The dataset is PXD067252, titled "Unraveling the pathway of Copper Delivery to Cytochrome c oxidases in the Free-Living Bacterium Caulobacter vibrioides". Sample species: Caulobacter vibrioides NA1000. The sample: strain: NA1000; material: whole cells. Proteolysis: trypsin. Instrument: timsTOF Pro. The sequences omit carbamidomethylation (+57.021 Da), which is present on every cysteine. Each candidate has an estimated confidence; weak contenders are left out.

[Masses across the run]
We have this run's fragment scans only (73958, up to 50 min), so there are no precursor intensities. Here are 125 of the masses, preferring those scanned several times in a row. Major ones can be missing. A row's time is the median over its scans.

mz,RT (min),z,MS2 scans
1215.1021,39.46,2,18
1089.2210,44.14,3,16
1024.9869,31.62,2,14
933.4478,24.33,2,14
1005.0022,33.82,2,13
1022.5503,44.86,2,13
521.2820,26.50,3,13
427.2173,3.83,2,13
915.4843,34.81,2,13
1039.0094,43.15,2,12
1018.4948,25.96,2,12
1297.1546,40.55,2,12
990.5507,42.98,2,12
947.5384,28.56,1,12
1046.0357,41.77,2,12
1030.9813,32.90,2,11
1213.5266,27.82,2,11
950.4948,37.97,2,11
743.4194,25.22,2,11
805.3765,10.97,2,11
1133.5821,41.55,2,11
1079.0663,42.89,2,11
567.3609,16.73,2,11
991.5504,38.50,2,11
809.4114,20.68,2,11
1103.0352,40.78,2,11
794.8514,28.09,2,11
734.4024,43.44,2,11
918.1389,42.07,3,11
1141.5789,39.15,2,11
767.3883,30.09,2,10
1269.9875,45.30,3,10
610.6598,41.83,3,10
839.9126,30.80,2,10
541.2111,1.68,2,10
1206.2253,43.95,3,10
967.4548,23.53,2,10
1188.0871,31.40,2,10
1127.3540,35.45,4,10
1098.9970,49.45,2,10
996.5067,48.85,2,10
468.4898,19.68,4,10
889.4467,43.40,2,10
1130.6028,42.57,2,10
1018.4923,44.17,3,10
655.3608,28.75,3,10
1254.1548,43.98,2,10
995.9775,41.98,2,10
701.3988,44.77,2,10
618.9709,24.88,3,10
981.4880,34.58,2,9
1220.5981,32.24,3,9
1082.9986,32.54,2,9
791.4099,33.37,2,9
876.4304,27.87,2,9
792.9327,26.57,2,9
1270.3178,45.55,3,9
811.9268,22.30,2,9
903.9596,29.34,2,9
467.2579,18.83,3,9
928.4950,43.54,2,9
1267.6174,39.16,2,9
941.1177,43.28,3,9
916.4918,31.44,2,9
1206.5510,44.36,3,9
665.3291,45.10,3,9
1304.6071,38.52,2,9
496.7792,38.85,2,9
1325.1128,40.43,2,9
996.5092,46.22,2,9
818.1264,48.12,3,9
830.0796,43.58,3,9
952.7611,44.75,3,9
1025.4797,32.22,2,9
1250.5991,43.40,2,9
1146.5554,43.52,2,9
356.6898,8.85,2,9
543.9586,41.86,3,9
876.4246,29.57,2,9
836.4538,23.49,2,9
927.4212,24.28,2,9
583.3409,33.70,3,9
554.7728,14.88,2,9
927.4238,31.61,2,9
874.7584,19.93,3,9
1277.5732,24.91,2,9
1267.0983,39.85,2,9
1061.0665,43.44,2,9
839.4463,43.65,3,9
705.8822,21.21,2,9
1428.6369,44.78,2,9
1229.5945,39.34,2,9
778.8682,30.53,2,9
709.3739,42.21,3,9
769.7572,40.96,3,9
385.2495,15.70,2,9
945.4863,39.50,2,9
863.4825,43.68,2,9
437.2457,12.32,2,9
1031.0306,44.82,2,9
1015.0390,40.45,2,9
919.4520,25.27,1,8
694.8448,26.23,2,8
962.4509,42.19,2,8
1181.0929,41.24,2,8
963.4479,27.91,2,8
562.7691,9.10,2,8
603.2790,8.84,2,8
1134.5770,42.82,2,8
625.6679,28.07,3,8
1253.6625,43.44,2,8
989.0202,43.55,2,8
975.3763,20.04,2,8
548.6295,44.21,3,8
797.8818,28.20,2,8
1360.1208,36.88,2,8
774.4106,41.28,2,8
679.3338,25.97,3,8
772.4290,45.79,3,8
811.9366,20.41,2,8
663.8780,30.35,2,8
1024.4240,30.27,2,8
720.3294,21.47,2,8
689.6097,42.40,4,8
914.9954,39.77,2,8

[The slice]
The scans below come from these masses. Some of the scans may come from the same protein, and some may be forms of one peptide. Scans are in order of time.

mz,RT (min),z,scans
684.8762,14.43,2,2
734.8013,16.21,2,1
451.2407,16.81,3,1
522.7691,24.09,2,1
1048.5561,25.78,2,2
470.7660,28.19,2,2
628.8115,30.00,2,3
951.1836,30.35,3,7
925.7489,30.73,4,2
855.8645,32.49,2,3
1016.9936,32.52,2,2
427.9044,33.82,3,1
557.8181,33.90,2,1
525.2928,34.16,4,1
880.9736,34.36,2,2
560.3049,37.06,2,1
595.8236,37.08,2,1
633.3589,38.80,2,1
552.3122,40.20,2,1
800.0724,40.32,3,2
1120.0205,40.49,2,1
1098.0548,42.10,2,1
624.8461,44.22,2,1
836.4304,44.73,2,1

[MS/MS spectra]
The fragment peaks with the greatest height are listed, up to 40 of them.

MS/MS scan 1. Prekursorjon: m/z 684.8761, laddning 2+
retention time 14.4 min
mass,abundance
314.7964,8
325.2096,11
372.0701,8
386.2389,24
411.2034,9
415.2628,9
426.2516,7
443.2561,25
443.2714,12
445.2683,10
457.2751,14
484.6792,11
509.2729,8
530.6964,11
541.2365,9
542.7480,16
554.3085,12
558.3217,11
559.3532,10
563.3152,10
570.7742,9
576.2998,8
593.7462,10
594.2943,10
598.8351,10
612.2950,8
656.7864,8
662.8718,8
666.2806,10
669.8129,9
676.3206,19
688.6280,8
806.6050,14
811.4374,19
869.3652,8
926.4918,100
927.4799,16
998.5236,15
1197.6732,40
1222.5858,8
Top hit: TAAKAPAAETAPAAK
Confidence: 0.99
What each peak is: 386.2389 [y4]; 415.2628 [a5]; 443.2561 [b5]; 457.2751 [y5]; 554.3085 [y12-H2O^2]; 558.3217 [y6]; 563.3152 [y12^2]; 576.2998 [b13^2]; 598.8351 [y13^2]; 811.4374 [b9]; 926.4918 [y10]

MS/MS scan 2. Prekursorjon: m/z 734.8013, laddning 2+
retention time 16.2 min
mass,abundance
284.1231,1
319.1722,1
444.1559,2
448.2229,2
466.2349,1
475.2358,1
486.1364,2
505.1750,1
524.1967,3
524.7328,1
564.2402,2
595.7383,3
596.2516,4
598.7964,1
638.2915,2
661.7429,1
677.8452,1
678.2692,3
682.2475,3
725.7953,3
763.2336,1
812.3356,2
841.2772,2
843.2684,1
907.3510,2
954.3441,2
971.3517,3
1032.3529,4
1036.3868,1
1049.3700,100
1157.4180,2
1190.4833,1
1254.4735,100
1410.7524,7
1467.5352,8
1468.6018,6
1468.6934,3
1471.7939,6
Top hit: LTPGECTDGM(ox)SER
Confidence: 0.90
What each peak is: 284.1231 [int. PGE]; 444.1559 [int. PGEC]; 678.2692 [y12^2]; 725.7953 [precursor-H2O^2]; 907.3510 [y8-CH4SO]; 954.3441 [y8-NH3]; 971.3517 [y8]; 1157.4180 [y10]; 1254.4735 [y11]; 1468.6018 [precursor]

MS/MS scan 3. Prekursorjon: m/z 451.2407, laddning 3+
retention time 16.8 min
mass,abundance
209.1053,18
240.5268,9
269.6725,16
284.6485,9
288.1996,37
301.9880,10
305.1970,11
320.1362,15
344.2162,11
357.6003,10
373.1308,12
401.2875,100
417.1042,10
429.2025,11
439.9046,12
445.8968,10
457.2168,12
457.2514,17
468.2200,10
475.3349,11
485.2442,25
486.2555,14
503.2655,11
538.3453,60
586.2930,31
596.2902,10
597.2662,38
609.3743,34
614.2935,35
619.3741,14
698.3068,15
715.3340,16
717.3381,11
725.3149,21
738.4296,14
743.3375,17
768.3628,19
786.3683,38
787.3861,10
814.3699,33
Top hit: QREAEEAHIIR
Confidence: 0.99
What each peak is: 209.1053 [int. AH]; 269.6725 [y4^2]; 288.1996 [y2]; 305.1970 [y5^2]; 401.2875 [y3]; 457.2514 [a4]; 468.2200 [b4-NH3]; 485.2442 [b4]; 538.3453 [y4]; 586.2930 [a5]; 596.2902 [b5-H2O]; 597.2662 [b5-NH3]; 609.3743 [y5]; 614.2935 [b5]; 715.3340 [a6]; 725.3149 [b6-H2O]; 738.4296 [y6]; 743.3375 [b6]; 814.3699 [b7]

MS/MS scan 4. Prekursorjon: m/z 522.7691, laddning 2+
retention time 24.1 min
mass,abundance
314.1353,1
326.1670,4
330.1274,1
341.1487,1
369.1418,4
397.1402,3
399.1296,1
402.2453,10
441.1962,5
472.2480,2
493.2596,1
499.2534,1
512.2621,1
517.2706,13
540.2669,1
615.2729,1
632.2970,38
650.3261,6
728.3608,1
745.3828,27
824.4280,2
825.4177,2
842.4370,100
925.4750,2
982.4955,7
Top hit: TTPLDDVQR
Confidence: 0.99
What each peak is: 330.1274 [int. DDV]; 402.2453 [y3]; 441.1962 [int. PLDD]; 472.2480 [y8^2]; 499.2534 [y4-H2O]; 517.2706 [y4]; 540.2669 [int. PLDDV]; 615.2729 [y5-NH3]; 632.2970 [y5]; 728.3608 [y6-NH3]; 745.3828 [y6]; 824.4280 [y7-H2O]; 825.4177 [y7-NH3]; 842.4370 [y7]; 925.4750 [y8-H2O]

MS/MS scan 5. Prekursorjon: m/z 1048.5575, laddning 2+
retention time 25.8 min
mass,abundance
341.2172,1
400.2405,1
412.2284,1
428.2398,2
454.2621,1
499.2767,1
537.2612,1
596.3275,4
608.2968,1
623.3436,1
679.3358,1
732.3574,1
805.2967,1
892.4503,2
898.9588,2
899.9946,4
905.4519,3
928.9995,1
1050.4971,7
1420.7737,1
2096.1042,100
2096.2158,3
Top hit: APEPAAAAPEPVKAAEPASPPK
Confidence: 0.90
What each peak is: 341.2172 [y3]; 428.2398 [y4]; 499.2767 [y5]; 537.2612 [b6]; 596.3275 [y6]; 608.2968 [b7]; 679.3358 [b8]; 899.9946 [y19^2]; 905.4519 [b10]

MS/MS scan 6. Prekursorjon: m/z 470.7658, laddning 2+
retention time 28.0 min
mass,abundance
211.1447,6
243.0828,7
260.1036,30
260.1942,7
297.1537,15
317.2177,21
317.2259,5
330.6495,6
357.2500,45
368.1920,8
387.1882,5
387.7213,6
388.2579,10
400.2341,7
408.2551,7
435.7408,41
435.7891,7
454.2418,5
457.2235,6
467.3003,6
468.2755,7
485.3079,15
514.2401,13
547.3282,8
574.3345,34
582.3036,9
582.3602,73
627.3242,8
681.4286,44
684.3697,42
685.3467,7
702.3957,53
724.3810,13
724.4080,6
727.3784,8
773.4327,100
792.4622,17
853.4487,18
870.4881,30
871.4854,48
Top hit: MQVPQPIK
Confidence: 0.99
What each peak is: 243.0828 [b2-NH3]; 260.1036 [b2]; 260.1942 [y2]; 357.2500 [y3]; 467.3003 [y4-H2O]; 485.3079 [y4]; 582.3602 [y5]; 681.4286 [y6]; 792.4622 [y7-NH3]
Likely co-fragmented peptide: APAQWAGLK [z=2] - 317.2177 [y3]; 368.1920 [b4]; 388.2579 [y4]; 574.3345 [y5]; 702.3957 [y6]; 773.4327 [y7]; 870.4881 [y8]

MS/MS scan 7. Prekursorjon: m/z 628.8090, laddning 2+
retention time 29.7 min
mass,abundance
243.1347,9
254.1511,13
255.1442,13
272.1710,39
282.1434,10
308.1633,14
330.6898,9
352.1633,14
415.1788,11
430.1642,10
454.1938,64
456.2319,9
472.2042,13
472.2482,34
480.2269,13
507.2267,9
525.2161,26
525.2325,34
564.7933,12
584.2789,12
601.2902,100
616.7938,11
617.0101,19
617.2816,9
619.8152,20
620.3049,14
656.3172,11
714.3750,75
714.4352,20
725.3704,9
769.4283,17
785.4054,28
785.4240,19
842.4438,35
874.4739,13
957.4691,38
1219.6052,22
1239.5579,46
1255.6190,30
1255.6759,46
Top hit: EGLDGALEAEPR
Confidence: 0.99
What each peak is: 243.1347 [int. LE]; 255.1442 [y2-NH3]; 272.1710 [y2]; 282.1434 [b3-H2O]; 415.1788 [b4]; 454.1938 [b5-H2O]; 472.2042 [b5]; 472.2482 [y4]; 525.2325 [b6-H2O]; 584.2789 [y5-NH3]; 601.2902 [y5]; 619.8152 [precursor-H2O^2]; 620.3049 [precursor-NH3^2]; 656.3172 [b7]; 714.3750 [y6]; 785.4240 [y7]; 842.4438 [y8]; 957.4691 [y9]

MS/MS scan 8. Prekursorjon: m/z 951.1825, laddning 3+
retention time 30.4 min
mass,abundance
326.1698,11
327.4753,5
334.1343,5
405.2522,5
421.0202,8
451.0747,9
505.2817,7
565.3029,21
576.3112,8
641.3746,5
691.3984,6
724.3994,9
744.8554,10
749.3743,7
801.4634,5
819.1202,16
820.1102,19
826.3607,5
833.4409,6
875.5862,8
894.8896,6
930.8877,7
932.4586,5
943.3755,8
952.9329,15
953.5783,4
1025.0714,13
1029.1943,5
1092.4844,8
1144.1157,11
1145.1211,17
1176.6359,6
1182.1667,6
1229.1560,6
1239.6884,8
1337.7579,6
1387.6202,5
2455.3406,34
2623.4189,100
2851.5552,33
Top hit: VEPAPAPAAPAPAPAPAKAPEPAAAAPEPVK
Confidence: 0.60
What each peak is: 326.1698 [b3]; 565.3029 [b6]; 1144.1157 [y25^2]; 1176.6359 [y12]; 2455.3406 [y27]; 2623.4189 [y29]

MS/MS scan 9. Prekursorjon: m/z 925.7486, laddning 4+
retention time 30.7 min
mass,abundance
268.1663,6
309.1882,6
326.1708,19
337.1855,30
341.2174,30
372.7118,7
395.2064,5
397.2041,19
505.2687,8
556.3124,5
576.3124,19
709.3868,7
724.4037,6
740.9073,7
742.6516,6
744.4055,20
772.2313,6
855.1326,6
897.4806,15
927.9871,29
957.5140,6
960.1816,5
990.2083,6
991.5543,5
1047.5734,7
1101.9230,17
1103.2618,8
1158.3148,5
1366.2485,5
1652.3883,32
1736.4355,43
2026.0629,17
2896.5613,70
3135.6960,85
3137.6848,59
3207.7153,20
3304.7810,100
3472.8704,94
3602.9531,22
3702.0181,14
Top hit: VEPAPAPAAPAPAPAPAKAPEPAAAAPEPVKAAEPASPPK
Confidence: 0.60
What each peak is: 326.1708 [b3]; 337.1855 [int. PAPA]; 341.2174 [y3]; 397.2041 [b4]; 709.3868 [y14^2]; 1101.9230 [y36^3]; 1652.3883 [y36^2]; 1736.4355 [y38^2]; 2896.5613 [y31]; 3135.6960 [y34]

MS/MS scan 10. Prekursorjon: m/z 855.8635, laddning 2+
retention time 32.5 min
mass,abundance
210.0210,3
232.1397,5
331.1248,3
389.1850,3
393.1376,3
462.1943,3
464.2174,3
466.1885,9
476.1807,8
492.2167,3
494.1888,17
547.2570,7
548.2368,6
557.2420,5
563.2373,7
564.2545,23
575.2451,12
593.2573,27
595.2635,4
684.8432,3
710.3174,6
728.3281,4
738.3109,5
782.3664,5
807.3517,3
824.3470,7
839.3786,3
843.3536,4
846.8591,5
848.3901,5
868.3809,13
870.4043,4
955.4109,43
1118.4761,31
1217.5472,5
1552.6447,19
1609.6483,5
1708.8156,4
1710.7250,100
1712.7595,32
Top hit: TGN(deam)GYVYSSAFTDDGR
Confidence: 0.95
What each peak is: 232.1397 [y2]; 331.1248 [b4]; 393.1376 [int. GN(deam)GY]; 462.1943 [y4]; 476.1807 [b5-H2O]; 494.1888 [b5]; 563.2373 [y5]; 575.2451 [b6-H2O]; 593.2573 [b6]; 710.3174 [y6]; 738.3109 [b7-H2O]; 843.3536 [b8]; 846.8591 [precursor-H2O^2]; 868.3809 [y8]; 955.4109 [y9]; 1118.4761 [y10]; 1217.5472 [y11]; 1552.6447 [y14]; 1710.7250 [precursor]

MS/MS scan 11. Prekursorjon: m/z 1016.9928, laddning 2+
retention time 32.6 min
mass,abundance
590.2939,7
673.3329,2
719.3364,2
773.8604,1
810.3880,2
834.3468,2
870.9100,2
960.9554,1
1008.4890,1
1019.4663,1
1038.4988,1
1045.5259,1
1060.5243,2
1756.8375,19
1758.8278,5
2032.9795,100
Top hit: IYPNNAHYLIDEPNTMK
Confidence: 0.90
What each peak is: 590.2939 [y5]; 673.3329 [b6]; 719.3364 [y6]; 810.3880 [b7]; 1008.4890 [precursor-NH3^2]; 1060.5243 [y9]; 1756.8375 [y15]; 2032.9795 [precursor]

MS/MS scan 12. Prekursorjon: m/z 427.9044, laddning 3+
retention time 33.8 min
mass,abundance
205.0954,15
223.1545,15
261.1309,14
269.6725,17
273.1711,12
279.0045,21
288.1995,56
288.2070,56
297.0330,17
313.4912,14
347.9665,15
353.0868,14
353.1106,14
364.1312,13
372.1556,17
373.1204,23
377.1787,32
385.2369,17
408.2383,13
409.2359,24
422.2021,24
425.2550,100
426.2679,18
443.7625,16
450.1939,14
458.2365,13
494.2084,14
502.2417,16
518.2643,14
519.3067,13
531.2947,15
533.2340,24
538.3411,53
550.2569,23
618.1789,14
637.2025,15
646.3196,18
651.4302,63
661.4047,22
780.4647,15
Top hit: QNM(ox)LQLIHLR
Confidence: 0.80
What each peak is: 269.6725 [y4^2]; 288.1995 [y2]; 373.1204 [b3-NH3]; 408.2383 [y3-NH3]; 425.2550 [y3]; 538.3411 [y4]; 651.4302 [y5]

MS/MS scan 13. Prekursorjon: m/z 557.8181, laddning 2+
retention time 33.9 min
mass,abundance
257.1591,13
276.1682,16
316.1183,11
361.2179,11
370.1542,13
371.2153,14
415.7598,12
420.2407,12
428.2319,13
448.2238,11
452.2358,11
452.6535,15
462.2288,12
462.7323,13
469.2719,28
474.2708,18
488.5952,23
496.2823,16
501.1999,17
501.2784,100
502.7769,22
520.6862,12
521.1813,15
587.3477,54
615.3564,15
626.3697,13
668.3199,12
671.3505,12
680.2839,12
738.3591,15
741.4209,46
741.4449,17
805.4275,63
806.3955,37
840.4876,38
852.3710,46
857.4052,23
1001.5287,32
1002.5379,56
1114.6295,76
Top hit: LPVAM(ox)LEVAR
Confidence: 0.90
What each peak is: 474.2708 [y4]; 501.2784 [y9^2]; 587.3477 [y5]; 805.4275 [y7]; 1114.6295 [precursor]

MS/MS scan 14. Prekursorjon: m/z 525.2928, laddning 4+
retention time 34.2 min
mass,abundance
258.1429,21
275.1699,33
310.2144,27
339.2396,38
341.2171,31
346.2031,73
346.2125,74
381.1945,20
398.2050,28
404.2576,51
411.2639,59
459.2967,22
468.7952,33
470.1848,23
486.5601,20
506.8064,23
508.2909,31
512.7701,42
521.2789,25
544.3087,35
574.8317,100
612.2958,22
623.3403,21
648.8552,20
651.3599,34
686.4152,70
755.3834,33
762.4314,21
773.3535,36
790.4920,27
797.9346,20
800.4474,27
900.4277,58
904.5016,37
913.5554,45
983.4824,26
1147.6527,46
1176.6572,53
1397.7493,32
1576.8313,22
Top hit: ETGKKPLVFGHSMGGLIAQK
Confidence: 0.90
What each peak is: 258.1429 [y2-NH3]; 275.1699 [y2]; 310.2144 [int. PLV]; 339.2396 [int. KPL]; 341.2171 [int. GGLI]; 346.2125 [y3]; 398.2050 [b4-H2O]; 459.2967 [y4]; 512.7701 [y10-NH3^2]; 521.2789 [y10^2]; 544.3087 [b5]; 623.3403 [b6-H2O]; 651.3599 [b19^3]; 686.4152 [y7]; 755.3834 [b15-NH3^2]; 800.4474 [y8-NH3]; 904.5016 [y9]; 1176.6572 [b11-H2O]

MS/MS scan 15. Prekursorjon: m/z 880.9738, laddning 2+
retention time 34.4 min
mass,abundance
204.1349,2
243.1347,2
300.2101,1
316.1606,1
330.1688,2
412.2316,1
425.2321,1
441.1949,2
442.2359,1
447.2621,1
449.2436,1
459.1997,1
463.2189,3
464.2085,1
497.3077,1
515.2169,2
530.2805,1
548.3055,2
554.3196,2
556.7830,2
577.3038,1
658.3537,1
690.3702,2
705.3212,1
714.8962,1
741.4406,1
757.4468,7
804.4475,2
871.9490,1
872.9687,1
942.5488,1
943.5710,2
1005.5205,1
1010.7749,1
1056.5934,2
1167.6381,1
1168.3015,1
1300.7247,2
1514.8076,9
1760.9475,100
Top hit: FVSELENGKPTLELGK
Confidence: 0.90
What each peak is: 204.1349 [y2]; 316.1606 [b3-H2O]; 463.2189 [b4]; 658.3537 [b12^2]; 757.4468 [y7]; 1056.5934 [y10]; 1167.6381 [y11-H2O]; 1514.8076 [y14]; 1760.9475 [precursor]

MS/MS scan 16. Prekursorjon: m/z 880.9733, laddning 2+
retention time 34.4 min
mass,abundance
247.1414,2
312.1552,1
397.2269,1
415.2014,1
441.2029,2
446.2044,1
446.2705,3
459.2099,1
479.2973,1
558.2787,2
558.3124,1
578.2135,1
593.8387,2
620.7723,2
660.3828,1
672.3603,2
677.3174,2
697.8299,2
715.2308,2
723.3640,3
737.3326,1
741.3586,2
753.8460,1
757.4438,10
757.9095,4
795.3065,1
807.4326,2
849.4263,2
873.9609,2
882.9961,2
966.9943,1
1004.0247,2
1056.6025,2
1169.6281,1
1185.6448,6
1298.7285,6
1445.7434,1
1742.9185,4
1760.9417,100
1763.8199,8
Top hit: FVSELENGKPTLELGK
Confidence: 0.90
What each peak is: 247.1414 [b2]; 660.3828 [y6]; 757.4438 [y7]; 757.9095 [y14^2]; 807.4326 [y15^2]; 1056.6025 [y10]; 1185.6448 [y11]; 1298.7285 [y12]; 1760.9417 [precursor]

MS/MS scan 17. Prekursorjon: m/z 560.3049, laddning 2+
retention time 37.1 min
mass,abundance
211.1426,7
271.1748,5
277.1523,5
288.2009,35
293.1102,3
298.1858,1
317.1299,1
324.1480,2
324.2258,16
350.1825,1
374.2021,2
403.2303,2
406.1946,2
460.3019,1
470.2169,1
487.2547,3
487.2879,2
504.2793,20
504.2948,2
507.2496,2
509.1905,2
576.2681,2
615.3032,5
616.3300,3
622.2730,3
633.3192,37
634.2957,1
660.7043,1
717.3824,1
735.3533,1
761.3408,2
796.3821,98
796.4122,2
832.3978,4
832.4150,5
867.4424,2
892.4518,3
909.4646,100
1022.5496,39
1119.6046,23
Top hit: PLLYETDLR
Confidence: 0.99
What each peak is: 211.1426 [b2]; 271.1748 [y2-NH3]; 277.1523 [int. LY]; 288.2009 [y2]; 293.1102 [int. YE]; 324.2258 [b3]; 403.2303 [y3]; 406.1946 [int. LYE]; 487.2547 [y4-NH3]; 487.2879 [b4]; 504.2793 [y4]; 509.1905 [int. YETD]; 615.3032 [y5-H2O]; 616.3300 [b5]; 633.3192 [y5]; 717.3824 [b6]; 796.3821 [y6]; 832.4150 [b7]; 892.4518 [y7-NH3]; 909.4646 [y7]; 1022.5496 [y8]; 1119.6046 [precursor]

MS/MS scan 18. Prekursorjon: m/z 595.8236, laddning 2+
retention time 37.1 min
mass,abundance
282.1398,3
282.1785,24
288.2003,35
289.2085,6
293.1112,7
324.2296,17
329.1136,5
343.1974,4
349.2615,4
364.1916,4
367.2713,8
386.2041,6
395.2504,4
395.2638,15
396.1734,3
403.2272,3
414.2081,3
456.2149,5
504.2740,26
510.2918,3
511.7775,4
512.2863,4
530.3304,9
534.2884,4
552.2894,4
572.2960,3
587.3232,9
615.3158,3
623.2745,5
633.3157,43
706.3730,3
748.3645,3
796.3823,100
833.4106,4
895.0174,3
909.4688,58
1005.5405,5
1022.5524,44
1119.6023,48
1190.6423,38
Against scan 17, the neutral mass is about 71.04 Da heavier. Shared peaks include scan 17's y2, y3, y4, y5, y6, y7 and y8. Moved by the same mass: that scan's b2 to 282.1785 (b3 here), b3 to 395.2638 (b4 here).
Top hit: APLLYETDLR
Confidence: 0.99
What each peak is: 282.1785 [b3]; 288.2003 [y2]; 293.1112 [int. YE]; 324.2296 [int. PLL]; 367.2713 [a4]; 386.2041 [y3-NH3]; 395.2638 [b4]; 403.2272 [y3]; 504.2740 [y4]; 511.7775 [y8^2]; 615.3158 [y5-H2O]; 633.3157 [y5]; 796.3823 [y6]; 909.4688 [y7]; 1005.5405 [y8-NH3]; 1022.5524 [y8]; 1119.6023 [y9]; 1190.6423 [precursor]

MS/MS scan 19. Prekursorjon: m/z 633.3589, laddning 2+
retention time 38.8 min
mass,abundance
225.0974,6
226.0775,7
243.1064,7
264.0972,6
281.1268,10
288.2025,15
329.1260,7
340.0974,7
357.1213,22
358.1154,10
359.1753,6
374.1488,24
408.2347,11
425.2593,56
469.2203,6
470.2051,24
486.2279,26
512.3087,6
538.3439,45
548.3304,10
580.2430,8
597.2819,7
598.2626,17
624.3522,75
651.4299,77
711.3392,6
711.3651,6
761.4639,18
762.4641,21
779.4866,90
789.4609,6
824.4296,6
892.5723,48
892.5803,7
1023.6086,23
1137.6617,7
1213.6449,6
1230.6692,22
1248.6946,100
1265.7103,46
Top hit: QNMLQLIHLR
Confidence: 0.99
What each peak is: 225.0974 [b2-H2O]; 243.1064 [b2]; 288.2025 [y2]; 357.1213 [b3-NH3]; 359.1753 [int. NML]; 374.1488 [b3]; 408.2347 [y3-NH3]; 425.2593 [y3]; 469.2203 [b4-H2O]; 470.2051 [b4-NH3]; 512.3087 [y8^2]; 538.3439 [y4]; 597.2819 [b5-H2O]; 598.2626 [b5-NH3]; 624.3522 [precursor-H2O^2]; 651.4299 [y5]; 711.3392 [b6-NH3]; 762.4641 [y6-NH3]; 779.4866 [y6]; 824.4296 [b7-NH3]; 892.5723 [y7]; 1023.6086 [y8]; 1137.6617 [y9]; 1265.7103 [precursor]

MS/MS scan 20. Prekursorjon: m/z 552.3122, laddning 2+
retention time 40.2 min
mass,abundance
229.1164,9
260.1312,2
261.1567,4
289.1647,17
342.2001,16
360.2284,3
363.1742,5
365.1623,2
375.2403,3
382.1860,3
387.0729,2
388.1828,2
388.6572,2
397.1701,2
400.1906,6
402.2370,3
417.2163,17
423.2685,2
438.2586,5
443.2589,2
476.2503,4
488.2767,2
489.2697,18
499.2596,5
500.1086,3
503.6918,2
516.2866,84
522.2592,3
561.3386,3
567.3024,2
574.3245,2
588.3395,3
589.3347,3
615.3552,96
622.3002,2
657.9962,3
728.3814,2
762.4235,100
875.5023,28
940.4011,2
Top hit: DLLFVVQGGR
Confidence: 0.99
What each peak is: 229.1164 [b2]; 261.1567 [int. LF]; 289.1647 [y3]; 342.2001 [b3]; 360.2284 [int. LFV]; 400.1906 [y4-NH3]; 417.2163 [y4]; 438.2586 [y8^2]; 489.2697 [b4]; 499.2596 [y5-NH3]; 516.2866 [y5]; 588.3395 [b5]; 615.3552 [y6]; 762.4235 [y7]; 875.5023 [y8]

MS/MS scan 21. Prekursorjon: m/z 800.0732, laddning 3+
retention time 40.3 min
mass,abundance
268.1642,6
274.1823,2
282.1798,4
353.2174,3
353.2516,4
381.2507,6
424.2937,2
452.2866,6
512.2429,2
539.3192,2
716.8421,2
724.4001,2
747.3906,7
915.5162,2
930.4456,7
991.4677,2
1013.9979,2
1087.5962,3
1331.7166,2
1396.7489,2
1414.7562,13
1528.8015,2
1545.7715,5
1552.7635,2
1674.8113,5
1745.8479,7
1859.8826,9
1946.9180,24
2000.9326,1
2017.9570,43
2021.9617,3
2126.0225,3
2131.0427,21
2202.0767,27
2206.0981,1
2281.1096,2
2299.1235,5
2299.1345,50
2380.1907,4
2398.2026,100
Top hit: VPAIASNAELAQELEDMRGEVR
Confidence: 0.99
What each peak is: 268.1642 [b3]; 274.1823 [y2]; 282.1798 [int. PAI]; 353.2174 [int. PAIA]; 353.2516 [a4]; 381.2507 [b4]; 424.2937 [a5]; 452.2866 [b5]; 539.3192 [b6]; 716.8421 [y12^2]; 724.4001 [b8]; 747.3906 [y6]; 930.4456 [y16^2]; 991.4677 [y8]; 1545.7715 [y13]; 1674.8113 [y14]; 1745.8479 [y15]; 1859.8826 [y16]; 1946.9180 [y17]; 2000.9326 [y18-NH3]; 2017.9570 [y18]; 2131.0427 [y19]; 2202.0767 [y20]; 2206.0981 [b21-H2O]; 2281.1096 [y21-H2O]; 2299.1345 [y21]; 2398.2026 [precursor]

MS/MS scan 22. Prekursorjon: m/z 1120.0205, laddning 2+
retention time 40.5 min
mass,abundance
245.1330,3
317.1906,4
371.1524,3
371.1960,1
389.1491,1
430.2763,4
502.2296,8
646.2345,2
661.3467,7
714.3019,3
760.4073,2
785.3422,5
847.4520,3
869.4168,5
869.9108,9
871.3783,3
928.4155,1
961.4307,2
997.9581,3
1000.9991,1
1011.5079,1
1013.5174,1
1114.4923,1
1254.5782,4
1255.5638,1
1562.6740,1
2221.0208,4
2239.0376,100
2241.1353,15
Top hit: LMAADPDASLEDYSVCALAAR
Confidence: 0.99
What each peak is: 245.1330 [b2]; 317.1906 [y3]; 371.1524 [int. PDAS]; 389.1491 [int. MAAD]; 430.2763 [y4]; 502.2296 [b5]; 661.3467 [y6]; 714.3019 [b7]; 760.4073 [y7]; 785.3422 [b8]; 847.4520 [y8]; 869.4168 [y16^2]; 869.9108 [y16^2 iso1]; 997.9581 [y19^2]; 1114.4923 [b11]; 1254.5782 [y11]; 2239.0376 [precursor]

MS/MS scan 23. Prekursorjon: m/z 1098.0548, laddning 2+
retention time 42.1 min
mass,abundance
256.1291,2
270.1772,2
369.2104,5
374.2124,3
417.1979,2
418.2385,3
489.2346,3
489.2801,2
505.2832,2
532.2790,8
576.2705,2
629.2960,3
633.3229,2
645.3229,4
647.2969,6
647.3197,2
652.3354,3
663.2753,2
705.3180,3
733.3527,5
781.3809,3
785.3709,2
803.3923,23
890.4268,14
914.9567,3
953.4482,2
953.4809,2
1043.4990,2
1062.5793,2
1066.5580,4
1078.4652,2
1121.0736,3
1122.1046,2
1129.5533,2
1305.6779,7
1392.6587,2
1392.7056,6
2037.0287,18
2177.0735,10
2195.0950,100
Top hit: ASPLYDGVSPAALATEYAATAR
Confidence: 0.99
What each peak is: 256.1291 [b3]; 369.2104 [b4]; 418.2385 [y4]; 489.2346 [int. PLYD]; 489.2801 [y5]; 532.2790 [b5]; 629.2960 [b6-H2O]; 645.3229 [int. PLYDGV]; 647.2969 [b6]; 652.3354 [y6]; 781.3809 [y7]; 785.3709 [b8-H2O]; 803.3923 [b8]; 890.4268 [b9]; 953.4809 [y9]; 1066.5580 [y10]; 1129.5533 [b12]; 1305.6779 [y13]; 1392.7056 [y14]; 2037.0287 [y20]; 2195.0950 [precursor]

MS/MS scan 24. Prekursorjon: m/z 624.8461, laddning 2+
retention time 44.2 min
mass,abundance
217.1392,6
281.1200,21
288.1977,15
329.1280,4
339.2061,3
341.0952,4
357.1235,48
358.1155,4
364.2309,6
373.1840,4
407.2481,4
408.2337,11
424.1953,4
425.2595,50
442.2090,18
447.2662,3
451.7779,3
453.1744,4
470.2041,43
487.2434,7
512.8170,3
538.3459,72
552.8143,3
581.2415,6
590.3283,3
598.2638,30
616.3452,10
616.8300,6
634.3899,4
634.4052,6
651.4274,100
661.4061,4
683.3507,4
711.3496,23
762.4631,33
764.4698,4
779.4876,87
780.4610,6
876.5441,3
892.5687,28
Compared with scan 19, this peptide measures about 17.03 Da lighter. The peaks in common include that scan's y2, y3, y4, y5, y6 and y7. Moved by the same mass: that scan's b3 to 357.1235.
Top hit: (pyro)-QNMLQLIHLR
Confidence: 0.99
What each peak is: 288.1977 [y2]; 329.1280 [a3]; 357.1235 [b3]; 364.2309 [int. LIH]; 407.2481 [y3-H2O]; 408.2337 [y3-NH3]; 425.2595 [y3]; 442.2090 [a4]; 453.1744 [b4-NH3]; 470.2041 [b4]; 538.3459 [y4]; 581.2415 [b5-NH3]; 598.2638 [b5]; 634.4052 [y5-NH3]; 651.4274 [y5]; 683.3507 [a6]; 711.3496 [b6]; 762.4631 [y6-NH3]; 779.4876 [y6]; 892.5687 [y7]

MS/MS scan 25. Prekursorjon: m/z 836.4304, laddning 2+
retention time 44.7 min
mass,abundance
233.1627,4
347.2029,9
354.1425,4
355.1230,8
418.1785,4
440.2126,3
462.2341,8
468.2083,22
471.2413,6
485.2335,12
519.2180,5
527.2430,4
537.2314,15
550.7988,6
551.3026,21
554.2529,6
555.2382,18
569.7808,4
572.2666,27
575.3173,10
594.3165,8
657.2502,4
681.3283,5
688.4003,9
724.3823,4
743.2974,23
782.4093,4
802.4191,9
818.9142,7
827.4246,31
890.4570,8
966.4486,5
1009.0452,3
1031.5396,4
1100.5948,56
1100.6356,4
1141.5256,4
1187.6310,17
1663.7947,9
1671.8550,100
Top hit: QGGELSPLSDILDATR
Confidence: 0.90
What each peak is: 347.2029 [y3]; 354.1425 [b4-H2O]; 355.1230 [b4-NH3]; 462.2341 [y4]; 468.2083 [b5-NH3]; 485.2335 [b5]; 550.7988 [y10^2]; 554.2529 [b6-H2O]; 555.2382 [b6-NH3]; 572.2666 [b6]; 575.3173 [y5]; 594.3165 [y11^2]; 688.4003 [y6]; 782.4093 [b8]; 827.4246 [precursor-H2O^2]; 890.4570 [y8]; 966.4486 [b10-H2O]; 1100.5948 [y10]; 1187.6310 [y11]; 1671.8550 [precursor]

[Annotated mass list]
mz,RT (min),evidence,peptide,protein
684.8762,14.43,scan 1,TAAKAPAAETAPAAK,fzeB
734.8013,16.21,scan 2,LTPGECTDGM(ox)SER,Conserved hypothetical membrane protein (A0A0H3CCC7)
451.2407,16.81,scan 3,QREAEEAHIIR,histidine kinase (A0A0H3C988)
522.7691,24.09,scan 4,TTPLDDVQR,fzeB
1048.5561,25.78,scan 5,APEPAAAAPEPVKAAEPASPPK,fzeB
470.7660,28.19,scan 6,MQVPQPIK,MerR-family transcriptional regulator (A0A0H3CAT0)
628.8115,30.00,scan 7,EGLDGALEAEPR,Pyridine nucleotide-disulfide oxidoreductase (A0A0H3C8H6)
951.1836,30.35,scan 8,VEPAPAPAAPAPAPAPAKAPEPAAAAPEPVK (uncertain),"fzeB, if the peptide is right"
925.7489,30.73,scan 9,VEPAPAPAAPAPAPAPAKAPEPAAAAPEPVKAAEPASPPK (uncertain),"fzeB, if the peptide is right"
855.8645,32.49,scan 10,TGN(deam)GYVYSSAFTDDGR,Pyridine nucleotide-disulfide oxidoreductase (A0A0H3C8H6)
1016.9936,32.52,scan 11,IYPNNAHYLIDEPNTMK,fzeB
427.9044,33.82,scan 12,QNM(ox)LQLIHLR (uncertain),"histidine kinase (A0A0H3C988), if the peptide is right"
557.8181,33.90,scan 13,LPVAM(ox)LEVAR,histidine kinase (A0A0H3C988)
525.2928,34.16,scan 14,ETGKKPLVFGHSMGGLIAQK,fzeB
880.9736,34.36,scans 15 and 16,FVSELENGKPTLELGK,MerR-family transcriptional regulator (A0A0H3CAT0)
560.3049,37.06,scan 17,PLLYETDLR,histidine kinase (A0A0H3C988)
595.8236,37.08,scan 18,APLLYETDLR,histidine kinase (A0A0H3C988)
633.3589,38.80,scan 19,QNMLQLIHLR,histidine kinase (A0A0H3C988)
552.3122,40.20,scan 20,DLLFVVQGGR,CC_3663
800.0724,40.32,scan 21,VPAIASNAELAQELEDMRGEVR,histidine kinase (A0A0H3C988)
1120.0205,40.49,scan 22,LMAADPDASLEDYSVCALAAR,Pyridine nucleotide-disulfide oxidoreductase (A0A0H3C8H6)
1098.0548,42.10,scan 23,ASPLYDGVSPAALATEYAATAR,Pyridine nucleotide-disulfide oxidoreductase (A0A0H3C8H6)
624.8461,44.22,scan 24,(pyro)-QNMLQLIHLR,histidine kinase (A0A0H3C988)
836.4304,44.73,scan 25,QGGELSPLSDILDATR,MerR-family transcriptional regulator (A0A0H3CAT0)

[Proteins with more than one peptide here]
- Scans 1, 4, 5, 11 and 14: 5 peptides of Esterase lipase family protein FzeB (fzeB, A0A0H3CDE1). These scans cover residues 73-92, 209-217, 229-245, 283-304 and 375-389 of its 438 residues. Scans 8 and 9 may belong here too.
- Scans 3, 13, 17, 18, 19, 21 and 24: 6 peptides of histidine kinase (CCNA_01846, A0A0H3C988). These scans cover residues 35-44, 218-228, 257-278, 322-331 and 437-446 of its 448 residues. Scan 12 may belong here too.
- Scans 6, 15, 16 and 25: 3 peptides of MerR-family transcriptional regulator (CCNA_02822, A0A0H3CAT0). These scans cover residues 161-176, 212-219 and 252-267 of its 284 residues.
- Scans 7, 10, 22 and 23: 4 peptides of Pyridine nucleotide-disulfide oxidoreductase (CCNA_01598, A0A0H3C8H6). These scans cover residues 116-136, 278-293, 300-311 and 455-476 of its 503 residues.